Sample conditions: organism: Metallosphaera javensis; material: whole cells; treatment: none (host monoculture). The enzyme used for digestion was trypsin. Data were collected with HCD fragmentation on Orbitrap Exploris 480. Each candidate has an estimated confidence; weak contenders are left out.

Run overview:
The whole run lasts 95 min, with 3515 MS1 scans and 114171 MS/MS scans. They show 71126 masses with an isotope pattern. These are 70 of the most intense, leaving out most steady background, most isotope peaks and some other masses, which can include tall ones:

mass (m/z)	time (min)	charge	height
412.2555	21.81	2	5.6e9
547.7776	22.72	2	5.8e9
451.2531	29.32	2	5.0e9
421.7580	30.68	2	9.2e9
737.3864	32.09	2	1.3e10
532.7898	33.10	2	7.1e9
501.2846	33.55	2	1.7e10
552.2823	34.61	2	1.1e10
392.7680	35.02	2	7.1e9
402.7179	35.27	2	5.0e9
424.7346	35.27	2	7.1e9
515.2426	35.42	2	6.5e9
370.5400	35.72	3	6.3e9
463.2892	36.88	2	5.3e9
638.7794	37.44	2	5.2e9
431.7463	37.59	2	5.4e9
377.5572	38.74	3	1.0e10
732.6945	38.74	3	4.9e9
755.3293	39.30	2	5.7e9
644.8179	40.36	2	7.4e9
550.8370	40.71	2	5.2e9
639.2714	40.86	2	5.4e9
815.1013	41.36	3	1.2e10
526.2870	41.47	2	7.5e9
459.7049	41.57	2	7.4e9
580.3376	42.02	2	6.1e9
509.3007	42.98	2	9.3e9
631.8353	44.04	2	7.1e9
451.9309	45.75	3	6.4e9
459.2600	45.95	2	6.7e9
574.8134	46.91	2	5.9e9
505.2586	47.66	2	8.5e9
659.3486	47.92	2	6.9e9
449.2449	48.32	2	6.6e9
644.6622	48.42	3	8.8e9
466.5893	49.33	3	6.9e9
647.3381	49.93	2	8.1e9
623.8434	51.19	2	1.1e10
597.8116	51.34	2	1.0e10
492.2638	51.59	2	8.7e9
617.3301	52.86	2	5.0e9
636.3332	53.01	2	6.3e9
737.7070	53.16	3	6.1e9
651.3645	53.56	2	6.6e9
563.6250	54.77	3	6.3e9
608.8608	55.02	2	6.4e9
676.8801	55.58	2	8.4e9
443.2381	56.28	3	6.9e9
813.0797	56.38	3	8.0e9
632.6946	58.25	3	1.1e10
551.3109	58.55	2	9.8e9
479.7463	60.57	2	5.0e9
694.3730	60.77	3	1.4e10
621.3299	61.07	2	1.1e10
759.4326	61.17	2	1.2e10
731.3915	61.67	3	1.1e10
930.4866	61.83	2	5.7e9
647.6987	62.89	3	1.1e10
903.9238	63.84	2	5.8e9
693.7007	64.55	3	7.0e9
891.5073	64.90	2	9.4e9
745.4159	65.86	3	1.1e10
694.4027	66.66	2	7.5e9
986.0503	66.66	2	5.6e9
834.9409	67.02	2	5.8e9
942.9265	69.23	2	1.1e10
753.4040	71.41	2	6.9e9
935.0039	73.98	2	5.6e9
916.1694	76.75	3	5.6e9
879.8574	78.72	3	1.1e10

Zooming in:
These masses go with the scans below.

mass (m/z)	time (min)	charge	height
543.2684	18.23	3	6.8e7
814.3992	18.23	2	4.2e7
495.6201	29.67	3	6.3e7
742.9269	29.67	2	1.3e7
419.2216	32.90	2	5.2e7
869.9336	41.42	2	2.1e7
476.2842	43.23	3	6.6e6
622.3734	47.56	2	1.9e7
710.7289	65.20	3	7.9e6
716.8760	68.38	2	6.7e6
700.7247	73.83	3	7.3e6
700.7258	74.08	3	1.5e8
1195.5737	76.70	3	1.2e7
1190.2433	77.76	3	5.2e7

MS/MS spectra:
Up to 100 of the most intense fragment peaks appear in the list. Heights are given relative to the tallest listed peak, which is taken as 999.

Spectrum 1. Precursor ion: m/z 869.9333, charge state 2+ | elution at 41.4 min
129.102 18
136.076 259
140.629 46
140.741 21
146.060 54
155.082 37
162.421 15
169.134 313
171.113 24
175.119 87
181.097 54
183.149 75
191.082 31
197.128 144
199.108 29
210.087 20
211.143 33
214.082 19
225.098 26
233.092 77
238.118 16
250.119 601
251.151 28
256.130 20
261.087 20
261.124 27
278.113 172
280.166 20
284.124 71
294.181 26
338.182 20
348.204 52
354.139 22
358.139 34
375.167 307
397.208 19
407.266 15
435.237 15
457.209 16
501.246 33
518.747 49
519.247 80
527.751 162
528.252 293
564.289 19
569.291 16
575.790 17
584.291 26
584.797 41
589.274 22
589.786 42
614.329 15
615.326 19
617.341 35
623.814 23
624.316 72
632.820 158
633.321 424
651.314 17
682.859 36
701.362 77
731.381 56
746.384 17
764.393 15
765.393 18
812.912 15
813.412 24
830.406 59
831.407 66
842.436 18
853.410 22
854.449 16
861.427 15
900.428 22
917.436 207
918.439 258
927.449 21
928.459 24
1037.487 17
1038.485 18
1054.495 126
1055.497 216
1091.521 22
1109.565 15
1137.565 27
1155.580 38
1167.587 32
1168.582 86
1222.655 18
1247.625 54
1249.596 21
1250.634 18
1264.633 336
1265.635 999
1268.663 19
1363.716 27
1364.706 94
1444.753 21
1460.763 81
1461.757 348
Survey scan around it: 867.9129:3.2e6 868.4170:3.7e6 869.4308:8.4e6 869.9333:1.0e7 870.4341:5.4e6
Interpreted peaks:
ion	m/z
immonium Y	136.076
y1	175.119
b2-H2O	261.087
int PVP	294.181
y2	338.182
int PLH	348.204
int HSE	354.139
b3-H2O	358.139
int PVPL	407.266
int PLHS	435.237
b4-H2O	457.209
y3	501.246
y8-H2O++	518.747
y8++	527.751
y9++	584.291
y4	614.329
y10-H2O++	623.814
y10++	632.820
int PLHSES	651.314
y5	701.362
y6	830.406
y7	917.436
b9	1038.485
y8	1054.495
y9	1167.587
y10	1264.633
y12	1460.763
Peptide call: DYPVPLHSESIYYR
Match probability: 90%

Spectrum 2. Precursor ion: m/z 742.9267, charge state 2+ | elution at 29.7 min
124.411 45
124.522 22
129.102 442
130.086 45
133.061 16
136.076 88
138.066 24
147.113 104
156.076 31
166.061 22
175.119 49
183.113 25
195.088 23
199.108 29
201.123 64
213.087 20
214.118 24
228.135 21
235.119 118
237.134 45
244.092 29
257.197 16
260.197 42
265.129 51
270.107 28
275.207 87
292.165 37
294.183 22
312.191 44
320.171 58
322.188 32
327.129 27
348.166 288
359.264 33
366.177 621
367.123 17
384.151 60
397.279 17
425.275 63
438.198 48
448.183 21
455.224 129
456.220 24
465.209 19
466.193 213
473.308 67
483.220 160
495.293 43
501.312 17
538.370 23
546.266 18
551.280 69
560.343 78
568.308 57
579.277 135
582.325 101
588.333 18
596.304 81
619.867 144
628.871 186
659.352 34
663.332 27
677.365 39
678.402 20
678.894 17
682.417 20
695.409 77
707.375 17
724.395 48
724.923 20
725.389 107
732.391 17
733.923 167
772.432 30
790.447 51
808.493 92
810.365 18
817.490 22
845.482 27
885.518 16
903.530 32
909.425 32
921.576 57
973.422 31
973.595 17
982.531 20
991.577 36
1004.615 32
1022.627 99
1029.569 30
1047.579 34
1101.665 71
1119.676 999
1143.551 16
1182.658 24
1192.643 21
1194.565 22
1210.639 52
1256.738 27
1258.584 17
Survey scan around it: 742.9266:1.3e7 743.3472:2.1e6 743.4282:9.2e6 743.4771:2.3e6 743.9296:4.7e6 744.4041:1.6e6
Interpreted peaks:
ion	m/z
y1-H2O	129.102
y1-NH3	130.086
immonium Y	136.076
y1	147.113
int PT	199.108
a2	201.123
int HP	235.119
int VH	237.134
y2-H2O	257.197
y2	275.207
int YK	292.165
int PTI-H2O	294.183
int PTI	312.191
b3-H2O	348.166
b3	366.177
int PTII	425.275
y4	495.293
b5-H2O	546.266
y10++	560.343
y5	582.325
y11-H2O++	619.867
y11++	628.871
b6-H2O	659.352
b6	677.365
y12++	678.402
y6	695.409
p-H2O++	733.923
b7-H2O	772.432
b7	790.447
y7	808.493
b8-H2O	885.518
b8	903.530
y8	921.576
y9-H2O	1004.615
y9	1022.627
b10-H2O	1029.569
b10	1047.579
y10-H2O	1101.665
y10	1119.676
a11	1182.658
b11-H2O	1192.643
b11	1210.639
y11	1256.738
Peptide call: EVHPTIIISGYKK
Match probability: 99%

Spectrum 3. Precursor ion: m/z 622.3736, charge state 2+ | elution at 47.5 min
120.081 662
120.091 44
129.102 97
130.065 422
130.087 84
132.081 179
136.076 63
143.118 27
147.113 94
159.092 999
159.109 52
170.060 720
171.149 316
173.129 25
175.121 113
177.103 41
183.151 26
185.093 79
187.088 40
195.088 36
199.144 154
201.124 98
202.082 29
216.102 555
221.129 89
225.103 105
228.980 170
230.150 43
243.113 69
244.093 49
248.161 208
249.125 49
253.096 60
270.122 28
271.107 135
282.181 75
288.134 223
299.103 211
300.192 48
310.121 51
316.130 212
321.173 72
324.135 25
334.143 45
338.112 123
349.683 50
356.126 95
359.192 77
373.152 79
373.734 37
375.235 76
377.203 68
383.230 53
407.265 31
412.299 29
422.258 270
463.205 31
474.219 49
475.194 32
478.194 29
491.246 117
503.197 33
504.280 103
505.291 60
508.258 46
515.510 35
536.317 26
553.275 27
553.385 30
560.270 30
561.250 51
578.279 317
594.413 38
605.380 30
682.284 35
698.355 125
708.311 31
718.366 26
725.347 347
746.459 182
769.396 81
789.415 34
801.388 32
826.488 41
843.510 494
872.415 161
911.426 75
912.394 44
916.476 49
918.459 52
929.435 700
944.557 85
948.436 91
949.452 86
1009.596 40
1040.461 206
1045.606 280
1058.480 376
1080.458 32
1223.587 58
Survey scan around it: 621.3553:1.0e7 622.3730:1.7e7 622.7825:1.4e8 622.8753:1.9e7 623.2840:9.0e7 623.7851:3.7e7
Interpreted peaks:
ion	m/z
immonium Y	136.076
a2	171.149
y1	175.121
b2	199.144
b3-H2O	282.181
b3	300.192
y6++	373.734
b4-H2O	383.230
y7++	422.258
y4	536.317
y6	746.459
y7-NH3	826.488
y7	843.510
y8	944.557
y9	1045.606
Peptide call: VVTTPPIVVYR
Match probability: 99%

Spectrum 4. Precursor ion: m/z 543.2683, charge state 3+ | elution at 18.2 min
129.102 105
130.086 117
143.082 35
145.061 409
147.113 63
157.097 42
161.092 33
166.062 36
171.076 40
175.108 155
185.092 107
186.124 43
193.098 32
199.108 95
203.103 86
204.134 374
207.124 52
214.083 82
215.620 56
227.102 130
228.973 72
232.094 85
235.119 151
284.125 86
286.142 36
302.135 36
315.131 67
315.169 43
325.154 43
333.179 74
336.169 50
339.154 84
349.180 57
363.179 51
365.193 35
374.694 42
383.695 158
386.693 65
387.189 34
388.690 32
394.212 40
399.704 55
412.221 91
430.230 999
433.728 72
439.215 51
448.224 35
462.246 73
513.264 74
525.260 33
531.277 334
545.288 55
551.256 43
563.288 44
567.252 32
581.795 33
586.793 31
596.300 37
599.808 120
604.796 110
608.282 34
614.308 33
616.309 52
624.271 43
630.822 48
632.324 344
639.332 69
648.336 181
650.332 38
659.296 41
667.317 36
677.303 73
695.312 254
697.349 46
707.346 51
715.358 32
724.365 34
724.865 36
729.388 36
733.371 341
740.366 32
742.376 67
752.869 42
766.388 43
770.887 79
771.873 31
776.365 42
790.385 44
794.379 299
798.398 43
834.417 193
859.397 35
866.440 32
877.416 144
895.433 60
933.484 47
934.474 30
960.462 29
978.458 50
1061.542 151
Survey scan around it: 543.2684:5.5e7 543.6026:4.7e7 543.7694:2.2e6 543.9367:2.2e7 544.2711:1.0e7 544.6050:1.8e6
Interpreted peaks:
ion	m/z
y1-H2O	129.102
y1-NH3	130.086
b2	145.061
y1	147.113
int TT-CO	175.108
int TT-H2O	185.092
y2-H2O	186.124
int TP	199.108
int TT	203.103
y2	204.134
int PH-CO	207.124
b3-H2O	214.083
y4++	215.620
int PE	227.102
b3	232.094
int PH	235.119
b6++	284.125
int STP	286.142
b4-H2O	315.131
y3-H2O	315.169
y3	333.179
int TPH	336.169
b8-H2O++	339.154
int PHGA	363.179
int HGAV	365.193
b9-H2O++	388.690
y4-H2O	412.221
y4	430.230
b10-H2O++	439.215
b10++	448.224
int PHGAV	462.246
y5-H2O	513.264
y5	531.277
b6	567.252
y12++	599.808
y6-H2O	614.308
b7	624.271
y6	632.324
y13-H2O++	639.332
y13++	648.336
a8	667.317
b8-H2O	677.303
b8	695.312
y7-H2O	715.358
y7	733.371
y15++	742.376
a9	766.388
y16++	770.887
b9-H2O	776.365
b9	794.379
y8	834.417
b10-H2O	877.416
b10	895.433
y9	933.484
b11-H2O	978.458
y11	1061.542
Peptide call: SGSTPHGAVTTTTPEGK
Match probability: 99%

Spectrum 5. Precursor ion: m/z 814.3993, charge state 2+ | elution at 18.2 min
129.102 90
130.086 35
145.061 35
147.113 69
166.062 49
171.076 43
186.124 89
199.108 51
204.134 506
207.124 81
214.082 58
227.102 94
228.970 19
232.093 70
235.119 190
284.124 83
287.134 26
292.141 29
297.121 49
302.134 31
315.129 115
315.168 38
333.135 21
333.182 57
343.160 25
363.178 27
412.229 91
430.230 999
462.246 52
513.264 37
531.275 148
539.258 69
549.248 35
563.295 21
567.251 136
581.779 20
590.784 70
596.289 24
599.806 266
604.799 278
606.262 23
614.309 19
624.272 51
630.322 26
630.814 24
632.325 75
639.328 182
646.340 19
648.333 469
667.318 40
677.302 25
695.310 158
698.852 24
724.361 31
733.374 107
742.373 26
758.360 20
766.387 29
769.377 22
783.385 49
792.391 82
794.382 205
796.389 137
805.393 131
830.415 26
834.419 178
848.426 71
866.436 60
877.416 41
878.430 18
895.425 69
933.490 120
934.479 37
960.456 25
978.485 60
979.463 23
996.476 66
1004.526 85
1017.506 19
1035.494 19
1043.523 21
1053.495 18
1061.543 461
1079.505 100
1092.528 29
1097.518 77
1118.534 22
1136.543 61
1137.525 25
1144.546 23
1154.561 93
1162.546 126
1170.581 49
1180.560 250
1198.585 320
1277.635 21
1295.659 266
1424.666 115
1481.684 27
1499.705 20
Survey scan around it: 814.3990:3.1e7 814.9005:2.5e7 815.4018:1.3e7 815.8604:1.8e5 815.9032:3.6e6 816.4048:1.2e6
Same neutral mass as scan 4, in a different charge state and at about the same time. The peaks in common include scan 4's y6, y7, y8, y9, y11, y12++, y13++ and y15++.
Interpreted peaks:
ion	m/z
y1-H2O	129.102
y1-NH3	130.086
b2	145.061
y1	147.113
y2-H2O	186.124
int TP	199.108
y2	204.134
int PH-CO	207.124
b3-H2O	214.082
int PE	227.102
b3	232.093
int PH	235.119
int PEG	284.124
int PHG	292.141
b4-H2O	315.129
y3-H2O	315.168
int GSTP	343.160
int PHGA	363.178
y4	430.230
int PHGAV	462.246
y5-H2O	513.264
y5	531.275
a6	539.258
b6-H2O	549.248
int PHGAVT	563.295
b6	567.251
b13-H2O++	590.784
y12++	599.806
b7-H2O	606.262
y6-H2O	614.309
b7	624.272
y6	632.325
y13-H2O++	639.328
y13++	648.333
a8	667.318
b8-H2O	677.302
b8	695.310
y14++	698.852
y7	733.374
y15++	742.373
a9	766.387
b9	794.382
p-H2O++	805.393
y8	834.419
b10-H2O	877.416
b10	895.425
y9	933.490
b11	996.476
y10	1004.526
y11	1061.543
b12-H2O	1079.505
b12	1097.518
b13-H2O	1180.560
y13	1295.659
b15	1424.666
b16	1481.684
Peptide call: SGSTPHGAVTTTTPEGK
Match probability: 99%

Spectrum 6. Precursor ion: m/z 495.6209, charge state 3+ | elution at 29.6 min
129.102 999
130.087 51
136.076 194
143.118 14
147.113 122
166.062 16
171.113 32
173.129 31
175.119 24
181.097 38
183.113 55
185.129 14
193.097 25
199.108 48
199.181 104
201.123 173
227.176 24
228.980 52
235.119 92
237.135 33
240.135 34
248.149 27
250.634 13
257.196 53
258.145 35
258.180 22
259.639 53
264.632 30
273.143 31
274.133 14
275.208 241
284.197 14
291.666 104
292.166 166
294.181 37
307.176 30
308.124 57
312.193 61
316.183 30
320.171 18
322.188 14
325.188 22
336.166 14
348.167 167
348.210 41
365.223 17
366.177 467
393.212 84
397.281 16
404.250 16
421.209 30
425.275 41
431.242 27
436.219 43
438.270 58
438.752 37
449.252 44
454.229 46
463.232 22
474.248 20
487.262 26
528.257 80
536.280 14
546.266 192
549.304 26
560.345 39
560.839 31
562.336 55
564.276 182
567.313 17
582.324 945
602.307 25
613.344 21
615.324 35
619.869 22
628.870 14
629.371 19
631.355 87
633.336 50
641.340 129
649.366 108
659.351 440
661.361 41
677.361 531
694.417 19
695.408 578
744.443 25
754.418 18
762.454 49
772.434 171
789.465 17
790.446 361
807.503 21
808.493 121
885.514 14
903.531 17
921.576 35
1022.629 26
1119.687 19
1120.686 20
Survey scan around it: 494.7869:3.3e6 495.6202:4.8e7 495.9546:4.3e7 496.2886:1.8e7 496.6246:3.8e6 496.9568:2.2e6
The same neutral mass as scan 2, in a different charge state and at about the same time. The peaks in common include that scan's y5, y6, y7, y8, y9, y10, y10++ and y11++.
Interpreted peaks:
ion	m/z
y1-H2O	129.102
y1-NH3	130.087
immonium Y	136.076
y1	147.113
int PT-CO	171.113
int PT-H2O	181.097
int PT	199.108
int II-CO	199.181
a2	201.123
int II	227.176
int HP	235.119
int VH	237.135
int ISG-H2O	240.135
y4++	248.149
y2-H2O	257.196
int ISG	258.145
y2-NH3	258.180
y2	275.208
y5++	291.666
int YK	292.166
int PTI-H2O	294.181
int SGY	308.124
int PTI	312.193
int HPT	336.166
b3-H2O	348.167
y6++	348.210
b3	366.177
int ISGY	421.209
int PTII	425.275
int SGYK	436.219
y3	438.270
int HPTI	449.252
b4	463.232
a5	536.280
b5-H2O	546.266
y10++	560.345
b5	564.276
y5	582.324
y11-H2O++	619.869
y11++	628.870
y11++ isotope	629.371
a6	649.366
b6-H2O	659.351
b12-NH3++	661.361
b6	677.361
y6	695.408
a7	762.454
b7-H2O	772.434
b7	790.446
y7	808.493
b8-H2O	885.514
b8	903.531
y8	921.576
y9	1022.629
y10	1119.687
y10 isotope	1120.686
Peptide call: EVHPTIIISGYKK
Match probability: 99%

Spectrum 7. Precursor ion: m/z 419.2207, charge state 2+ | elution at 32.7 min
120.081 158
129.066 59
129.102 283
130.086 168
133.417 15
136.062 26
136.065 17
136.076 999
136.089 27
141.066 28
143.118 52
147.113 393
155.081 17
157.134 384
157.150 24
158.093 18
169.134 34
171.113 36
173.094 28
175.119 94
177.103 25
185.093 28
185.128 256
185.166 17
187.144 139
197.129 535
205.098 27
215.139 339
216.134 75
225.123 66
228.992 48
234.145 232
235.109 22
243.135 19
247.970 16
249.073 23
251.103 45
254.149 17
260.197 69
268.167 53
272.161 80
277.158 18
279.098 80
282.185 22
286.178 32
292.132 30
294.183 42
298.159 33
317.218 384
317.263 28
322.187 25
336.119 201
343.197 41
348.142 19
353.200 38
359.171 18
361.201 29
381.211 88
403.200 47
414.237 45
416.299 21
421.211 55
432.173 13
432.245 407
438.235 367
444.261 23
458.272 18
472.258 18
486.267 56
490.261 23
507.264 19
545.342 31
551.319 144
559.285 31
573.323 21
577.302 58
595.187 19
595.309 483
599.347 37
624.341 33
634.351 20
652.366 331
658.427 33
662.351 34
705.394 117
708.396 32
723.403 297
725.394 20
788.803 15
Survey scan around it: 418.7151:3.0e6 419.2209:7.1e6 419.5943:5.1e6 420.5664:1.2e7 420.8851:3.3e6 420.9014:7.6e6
Interpreted peaks:
ion	m/z
y1-H2O	129.102
y1-NH3	130.086
immonium Y	136.076
y1	147.113
a2	215.139
b2-H2O	225.123
b2	243.135
y2	260.197
y5++	298.159
y3	317.218
int YDG	336.119
y4-H2O	414.237
y4	432.245
y5-H2O	577.302
y5	595.309
y6	708.396
Peptide call: EIYDGIK
Match probability: 90%
Next best: ELYDGLK 10%
The sequence fits with Ile and with Leu.

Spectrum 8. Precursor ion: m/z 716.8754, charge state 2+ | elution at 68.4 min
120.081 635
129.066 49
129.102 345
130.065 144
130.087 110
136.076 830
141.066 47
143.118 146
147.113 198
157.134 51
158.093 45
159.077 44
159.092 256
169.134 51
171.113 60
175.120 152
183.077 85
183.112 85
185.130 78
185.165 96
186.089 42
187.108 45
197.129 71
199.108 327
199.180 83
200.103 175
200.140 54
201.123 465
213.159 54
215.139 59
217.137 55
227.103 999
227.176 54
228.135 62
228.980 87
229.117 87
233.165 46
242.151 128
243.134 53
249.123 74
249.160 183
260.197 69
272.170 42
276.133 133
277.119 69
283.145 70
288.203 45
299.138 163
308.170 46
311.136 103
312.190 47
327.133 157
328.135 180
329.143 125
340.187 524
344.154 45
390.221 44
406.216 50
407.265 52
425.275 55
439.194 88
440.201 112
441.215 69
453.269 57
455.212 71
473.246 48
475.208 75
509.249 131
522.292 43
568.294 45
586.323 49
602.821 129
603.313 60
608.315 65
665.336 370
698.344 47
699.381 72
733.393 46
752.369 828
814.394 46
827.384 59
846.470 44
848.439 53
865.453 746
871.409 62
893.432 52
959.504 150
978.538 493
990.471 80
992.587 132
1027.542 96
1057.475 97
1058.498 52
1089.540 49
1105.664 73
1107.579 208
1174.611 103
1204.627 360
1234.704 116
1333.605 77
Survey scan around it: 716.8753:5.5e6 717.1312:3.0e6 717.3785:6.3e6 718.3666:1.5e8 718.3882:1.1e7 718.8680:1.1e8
Interpreted peaks: -
Peptide call: not identified

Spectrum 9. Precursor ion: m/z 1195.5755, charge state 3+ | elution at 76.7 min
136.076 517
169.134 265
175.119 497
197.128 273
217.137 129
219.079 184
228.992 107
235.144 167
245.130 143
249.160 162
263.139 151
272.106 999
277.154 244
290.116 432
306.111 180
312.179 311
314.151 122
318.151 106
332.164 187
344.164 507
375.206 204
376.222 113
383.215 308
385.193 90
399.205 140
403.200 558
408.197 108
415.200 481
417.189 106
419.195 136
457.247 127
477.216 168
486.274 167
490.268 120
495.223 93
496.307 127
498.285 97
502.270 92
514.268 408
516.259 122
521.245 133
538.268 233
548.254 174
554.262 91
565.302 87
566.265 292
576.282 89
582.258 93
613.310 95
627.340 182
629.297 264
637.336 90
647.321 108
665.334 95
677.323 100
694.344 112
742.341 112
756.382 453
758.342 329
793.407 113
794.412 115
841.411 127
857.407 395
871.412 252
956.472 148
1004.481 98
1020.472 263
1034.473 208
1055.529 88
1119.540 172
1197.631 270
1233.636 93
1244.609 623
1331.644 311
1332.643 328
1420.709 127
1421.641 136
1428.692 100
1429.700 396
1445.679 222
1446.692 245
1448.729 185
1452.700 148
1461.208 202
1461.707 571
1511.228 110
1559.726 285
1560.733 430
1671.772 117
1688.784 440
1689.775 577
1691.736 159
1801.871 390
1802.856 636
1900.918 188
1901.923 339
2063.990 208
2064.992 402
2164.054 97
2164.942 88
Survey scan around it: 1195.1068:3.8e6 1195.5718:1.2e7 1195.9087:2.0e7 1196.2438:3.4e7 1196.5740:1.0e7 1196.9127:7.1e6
Interpreted peaks:
ion	m/z
immonium Y	136.076
y1	175.119
b3-H2O	272.106
b3	290.116
y2	312.179
int SML-H2O	314.151
int SML	332.164
int PVM[+15.9949]	344.164
a4	375.206
int LYV	376.222
y3	383.215
b4-H2O	385.193
b4	403.200
int MLY	408.197
int PVM[+15.9949]A	415.200
int PVM[+15.9949]AV	514.268
a5	538.268
b5-H2O	548.254
b5	566.265
y5	627.340
int PVM[+15.9949]AVD	629.297
a6	637.336
b6-H2O	647.321
b6	665.334
y6	756.382
y7	871.412
y8	1034.473
y10	1244.609
y11	1331.644
y11 isotope	1332.643
y12	1445.679
y12 isotope	1446.692
y13	1559.726
y13 isotope	1560.733
y14	1688.784
y14 isotope	1689.775
y15	1801.871
y16	1900.918
y16 isotope	1901.923
y17	2063.990
y17 isotope	2064.992
Peptide call: ASMLYVPVM[+15.9949]AVDEVYVIENNSPLYDEMLAHR
Match probability: 99%

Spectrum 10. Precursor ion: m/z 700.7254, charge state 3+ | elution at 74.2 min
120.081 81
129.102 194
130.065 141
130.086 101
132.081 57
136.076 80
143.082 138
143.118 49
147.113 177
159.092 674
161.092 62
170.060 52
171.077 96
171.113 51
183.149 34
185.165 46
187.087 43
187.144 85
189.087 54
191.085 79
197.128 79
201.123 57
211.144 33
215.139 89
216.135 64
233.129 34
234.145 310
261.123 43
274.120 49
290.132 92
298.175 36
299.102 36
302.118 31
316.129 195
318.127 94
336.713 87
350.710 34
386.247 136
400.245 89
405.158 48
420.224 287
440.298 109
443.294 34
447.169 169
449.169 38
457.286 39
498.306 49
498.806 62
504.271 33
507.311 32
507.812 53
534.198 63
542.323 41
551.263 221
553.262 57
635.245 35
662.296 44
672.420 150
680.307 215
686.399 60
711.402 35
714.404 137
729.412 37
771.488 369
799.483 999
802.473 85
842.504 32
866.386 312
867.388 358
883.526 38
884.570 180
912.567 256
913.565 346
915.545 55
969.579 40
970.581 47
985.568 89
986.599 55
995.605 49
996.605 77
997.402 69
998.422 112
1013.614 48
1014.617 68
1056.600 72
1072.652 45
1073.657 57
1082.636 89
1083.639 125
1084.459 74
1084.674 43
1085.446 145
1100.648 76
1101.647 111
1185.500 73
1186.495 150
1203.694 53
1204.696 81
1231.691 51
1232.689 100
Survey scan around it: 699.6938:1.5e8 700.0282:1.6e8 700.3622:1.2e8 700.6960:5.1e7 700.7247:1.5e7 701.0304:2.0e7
Interpreted peaks:
ion	m/z
y1-H2O	129.102
y1-NH3	130.086
y1	147.113
y3-H2O++	187.087
y4	504.271
y13++	686.399
b7-H2O	711.402
y6	714.404
b7	729.412
b8	842.504
y9	985.568
y10	1056.600
Peptide call: GKEVTLTIAMAAISPLIEDK
Match probability: 90%

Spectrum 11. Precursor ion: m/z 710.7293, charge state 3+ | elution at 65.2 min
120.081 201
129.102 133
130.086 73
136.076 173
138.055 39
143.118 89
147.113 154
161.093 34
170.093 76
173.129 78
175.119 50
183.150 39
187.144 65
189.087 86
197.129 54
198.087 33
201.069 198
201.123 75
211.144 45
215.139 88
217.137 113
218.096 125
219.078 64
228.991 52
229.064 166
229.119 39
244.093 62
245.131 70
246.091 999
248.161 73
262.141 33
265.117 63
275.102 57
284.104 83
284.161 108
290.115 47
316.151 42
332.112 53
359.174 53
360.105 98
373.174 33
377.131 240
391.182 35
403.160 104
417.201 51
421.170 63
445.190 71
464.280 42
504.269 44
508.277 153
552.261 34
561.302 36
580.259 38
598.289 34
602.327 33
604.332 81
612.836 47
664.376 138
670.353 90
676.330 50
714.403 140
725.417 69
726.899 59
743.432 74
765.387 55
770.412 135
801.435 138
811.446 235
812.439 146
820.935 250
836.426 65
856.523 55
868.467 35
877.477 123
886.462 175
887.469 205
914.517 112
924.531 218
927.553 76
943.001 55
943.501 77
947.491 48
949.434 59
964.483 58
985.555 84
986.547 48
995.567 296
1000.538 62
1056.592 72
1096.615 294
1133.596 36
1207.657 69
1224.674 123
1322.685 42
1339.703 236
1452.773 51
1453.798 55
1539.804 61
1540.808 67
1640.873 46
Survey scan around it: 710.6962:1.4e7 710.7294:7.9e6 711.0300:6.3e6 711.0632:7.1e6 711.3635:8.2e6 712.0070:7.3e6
Interpreted peaks:
ion	m/z
y1-H2O	129.102
y1-NH3	130.086
y1	147.113
y2	262.141
y3-H2O	373.174
y3	391.182
b9++	464.280
y4	504.269
y6	714.403
b7-H2O	725.417
b7	743.432
y7	801.435
b8	856.523
y8	914.517
b9	927.553
y9	985.555
y10	1056.592
Peptide call: GK[+14.0157]EVTLTIAM[+15.9949]AAISPLIEDK
Match probability: 25%
Next best: GKE[+14.0157]VTLTIAM[+15.9949]AAISPLIEDK 10%
Too few site-determining ions to place the modification firmly.

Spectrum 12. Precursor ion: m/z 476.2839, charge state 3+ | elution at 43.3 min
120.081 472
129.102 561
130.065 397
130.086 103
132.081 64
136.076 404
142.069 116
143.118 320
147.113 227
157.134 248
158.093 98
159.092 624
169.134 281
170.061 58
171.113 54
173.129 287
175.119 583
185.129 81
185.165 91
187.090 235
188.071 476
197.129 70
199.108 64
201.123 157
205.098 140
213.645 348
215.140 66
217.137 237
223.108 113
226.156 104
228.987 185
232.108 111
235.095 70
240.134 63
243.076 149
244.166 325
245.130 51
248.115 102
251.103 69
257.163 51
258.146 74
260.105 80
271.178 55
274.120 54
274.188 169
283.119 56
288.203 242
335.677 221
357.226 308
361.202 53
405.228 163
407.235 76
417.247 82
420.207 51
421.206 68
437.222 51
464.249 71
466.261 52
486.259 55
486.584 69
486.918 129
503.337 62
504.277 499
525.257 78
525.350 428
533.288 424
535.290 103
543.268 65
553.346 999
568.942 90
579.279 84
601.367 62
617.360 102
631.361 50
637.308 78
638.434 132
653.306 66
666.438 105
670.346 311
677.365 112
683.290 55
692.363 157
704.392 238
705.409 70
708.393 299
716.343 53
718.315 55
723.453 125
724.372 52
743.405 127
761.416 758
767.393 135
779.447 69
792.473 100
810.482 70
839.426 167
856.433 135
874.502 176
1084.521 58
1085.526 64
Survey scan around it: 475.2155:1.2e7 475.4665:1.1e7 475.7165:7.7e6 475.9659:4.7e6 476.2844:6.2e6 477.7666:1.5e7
Interpreted peaks:
ion	m/z
b2-NH3++	120.081
y1-NH3	158.093
y1	175.119
int IGS-H2O	240.134
int IGS	258.146
y2-NH3	271.178
y2	288.203
y3	417.247
y4	504.277
a5	525.350
b5	553.346
y5	617.360
a6	638.434
b6	666.438
y6	704.392
b7	723.453
y7-H2O	743.405
y7	761.416
b8-H2O	792.473
b8	810.482
y8	874.502
Peptide call: RVSPLIGSLSEIR
Match probability: 99%

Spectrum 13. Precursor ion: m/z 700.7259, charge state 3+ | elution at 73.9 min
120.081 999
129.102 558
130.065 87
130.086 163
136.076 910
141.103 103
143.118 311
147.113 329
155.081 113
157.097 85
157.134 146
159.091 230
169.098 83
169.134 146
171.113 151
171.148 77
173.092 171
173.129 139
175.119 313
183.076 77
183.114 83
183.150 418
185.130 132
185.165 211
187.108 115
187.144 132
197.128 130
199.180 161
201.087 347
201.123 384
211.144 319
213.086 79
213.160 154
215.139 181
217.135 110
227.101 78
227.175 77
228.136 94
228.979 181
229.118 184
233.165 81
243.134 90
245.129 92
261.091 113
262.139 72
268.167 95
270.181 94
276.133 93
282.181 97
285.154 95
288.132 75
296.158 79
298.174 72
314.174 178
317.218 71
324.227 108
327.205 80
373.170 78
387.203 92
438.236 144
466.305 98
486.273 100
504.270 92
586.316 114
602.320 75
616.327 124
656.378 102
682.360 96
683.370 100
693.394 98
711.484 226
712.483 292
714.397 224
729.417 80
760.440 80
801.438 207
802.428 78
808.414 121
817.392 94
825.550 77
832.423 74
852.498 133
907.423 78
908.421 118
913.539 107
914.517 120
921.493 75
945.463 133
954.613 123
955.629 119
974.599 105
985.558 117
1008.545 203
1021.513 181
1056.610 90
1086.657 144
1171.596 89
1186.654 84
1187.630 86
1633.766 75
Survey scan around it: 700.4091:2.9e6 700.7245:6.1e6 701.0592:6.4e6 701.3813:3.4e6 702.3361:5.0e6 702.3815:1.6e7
The same precursor as scan 10 and at about the same time. The peaks in common include that scan's b7, y1, y4, y6, y9 and y10.
Interpreted peaks:
ion	m/z
y1-H2O	129.102
y1-NH3	130.086
y1	147.113
b2-NH3	169.098
y2	262.139
y3-H2O	373.170
y4	504.270
y6	714.397
b7	729.417
y7	801.438
b9	913.539
y8	914.517
y9	985.558
y10	1056.610
b12	1186.654
y11	1187.630
Peptide call: GKEVTLTIAMAAISPLIEDK
Match probability: 90%

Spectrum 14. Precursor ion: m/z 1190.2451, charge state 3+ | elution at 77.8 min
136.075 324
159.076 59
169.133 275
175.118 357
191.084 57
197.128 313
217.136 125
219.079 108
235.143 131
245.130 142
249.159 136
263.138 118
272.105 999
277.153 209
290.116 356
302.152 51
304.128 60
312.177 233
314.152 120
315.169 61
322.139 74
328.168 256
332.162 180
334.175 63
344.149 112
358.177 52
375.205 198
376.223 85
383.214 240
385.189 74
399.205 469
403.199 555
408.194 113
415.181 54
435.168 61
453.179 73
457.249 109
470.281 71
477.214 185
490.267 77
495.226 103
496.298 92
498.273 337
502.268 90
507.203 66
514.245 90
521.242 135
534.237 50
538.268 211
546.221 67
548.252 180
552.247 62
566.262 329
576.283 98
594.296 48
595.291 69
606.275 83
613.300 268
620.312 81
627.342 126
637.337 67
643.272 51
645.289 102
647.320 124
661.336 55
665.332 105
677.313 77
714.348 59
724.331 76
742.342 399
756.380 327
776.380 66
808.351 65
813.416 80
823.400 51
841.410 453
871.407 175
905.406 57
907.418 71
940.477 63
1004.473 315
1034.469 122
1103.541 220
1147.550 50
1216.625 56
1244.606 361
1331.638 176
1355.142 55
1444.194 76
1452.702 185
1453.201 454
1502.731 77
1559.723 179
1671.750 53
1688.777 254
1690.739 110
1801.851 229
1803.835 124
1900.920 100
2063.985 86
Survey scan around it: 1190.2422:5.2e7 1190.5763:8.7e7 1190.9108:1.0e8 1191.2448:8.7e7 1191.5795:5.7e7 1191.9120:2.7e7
Compared with scan 9, the neutral mass is about 15.99 Da lighter. Shared peaks include scan 9's y8, y10, y11, y13, y14, y15, y16 and y17.
Interpreted peaks:
ion	m/z
immonium Y	136.075
b2	159.076
int VP-CO	169.133
y1	175.118
int SM-CO	191.084
int VP	197.128
int ML-CO	217.136
int SM	219.079
int YV-CO	235.143
int ML	245.130
int LY-CO	249.159
int YV	263.138
b3-H2O	272.105
int LY	277.153
b3	290.116
int VMA	302.152
y2	312.177
int SML-H2O	314.152
int PVM	328.168
int SML	332.162
a4	375.205
int LYV	376.223
y3	383.214
b4-H2O	385.189
int PVMA	399.205
b4	403.199
int MLY	408.194
int AVDE	415.181
int SMLY	495.226
y4	496.298
int PVMAV	498.273
a5	538.268
b5-H2O	548.252
b5	566.262
int PVMAVD	613.300
y5	627.342
a6	637.337
b6-H2O	647.320
b6	665.332
y6	756.380
y7	871.407
y8	1034.469
y9	1147.550
y10	1244.606
y11	1331.638
y25-NH3++	1444.194
y25++	1452.702
y25++ isotope	1453.201
y13	1559.723
y14-NH3	1671.750
y14	1688.777
y15	1801.851
y16	1900.920
y17	2063.985
Peptide call: ASMLYVPVMAVDEVYVIENNSPLYDEMLAHR
Match probability: 99%

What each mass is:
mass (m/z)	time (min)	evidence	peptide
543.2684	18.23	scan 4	SGSTPHGAVTTTTPEGK
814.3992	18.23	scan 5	SGSTPHGAVTTTTPEGK
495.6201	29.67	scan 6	EVHPTIIISGYKK
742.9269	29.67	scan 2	EVHPTIIISGYKK
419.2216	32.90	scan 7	EIYDGIK
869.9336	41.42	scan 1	DYPVPLHSESIYYR
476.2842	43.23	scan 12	RVSPLIGSLSEIR
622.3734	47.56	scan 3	VVTTPPIVVYR
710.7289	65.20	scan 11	GK[+14.0157]EVTLTIAM[+15.9949]AAISPLIEDK (only a guess)
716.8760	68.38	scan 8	not assigned
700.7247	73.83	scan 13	GKEVTLTIAMAAISPLIEDK
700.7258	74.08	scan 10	GKEVTLTIAMAAISPLIEDK
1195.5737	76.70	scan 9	ASMLYVPVM[+15.9949]AVDEVYVIENNSPLYDEMLAHR
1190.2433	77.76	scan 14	ASMLYVPVMAVDEVYVIENNSPLYDEMLAHR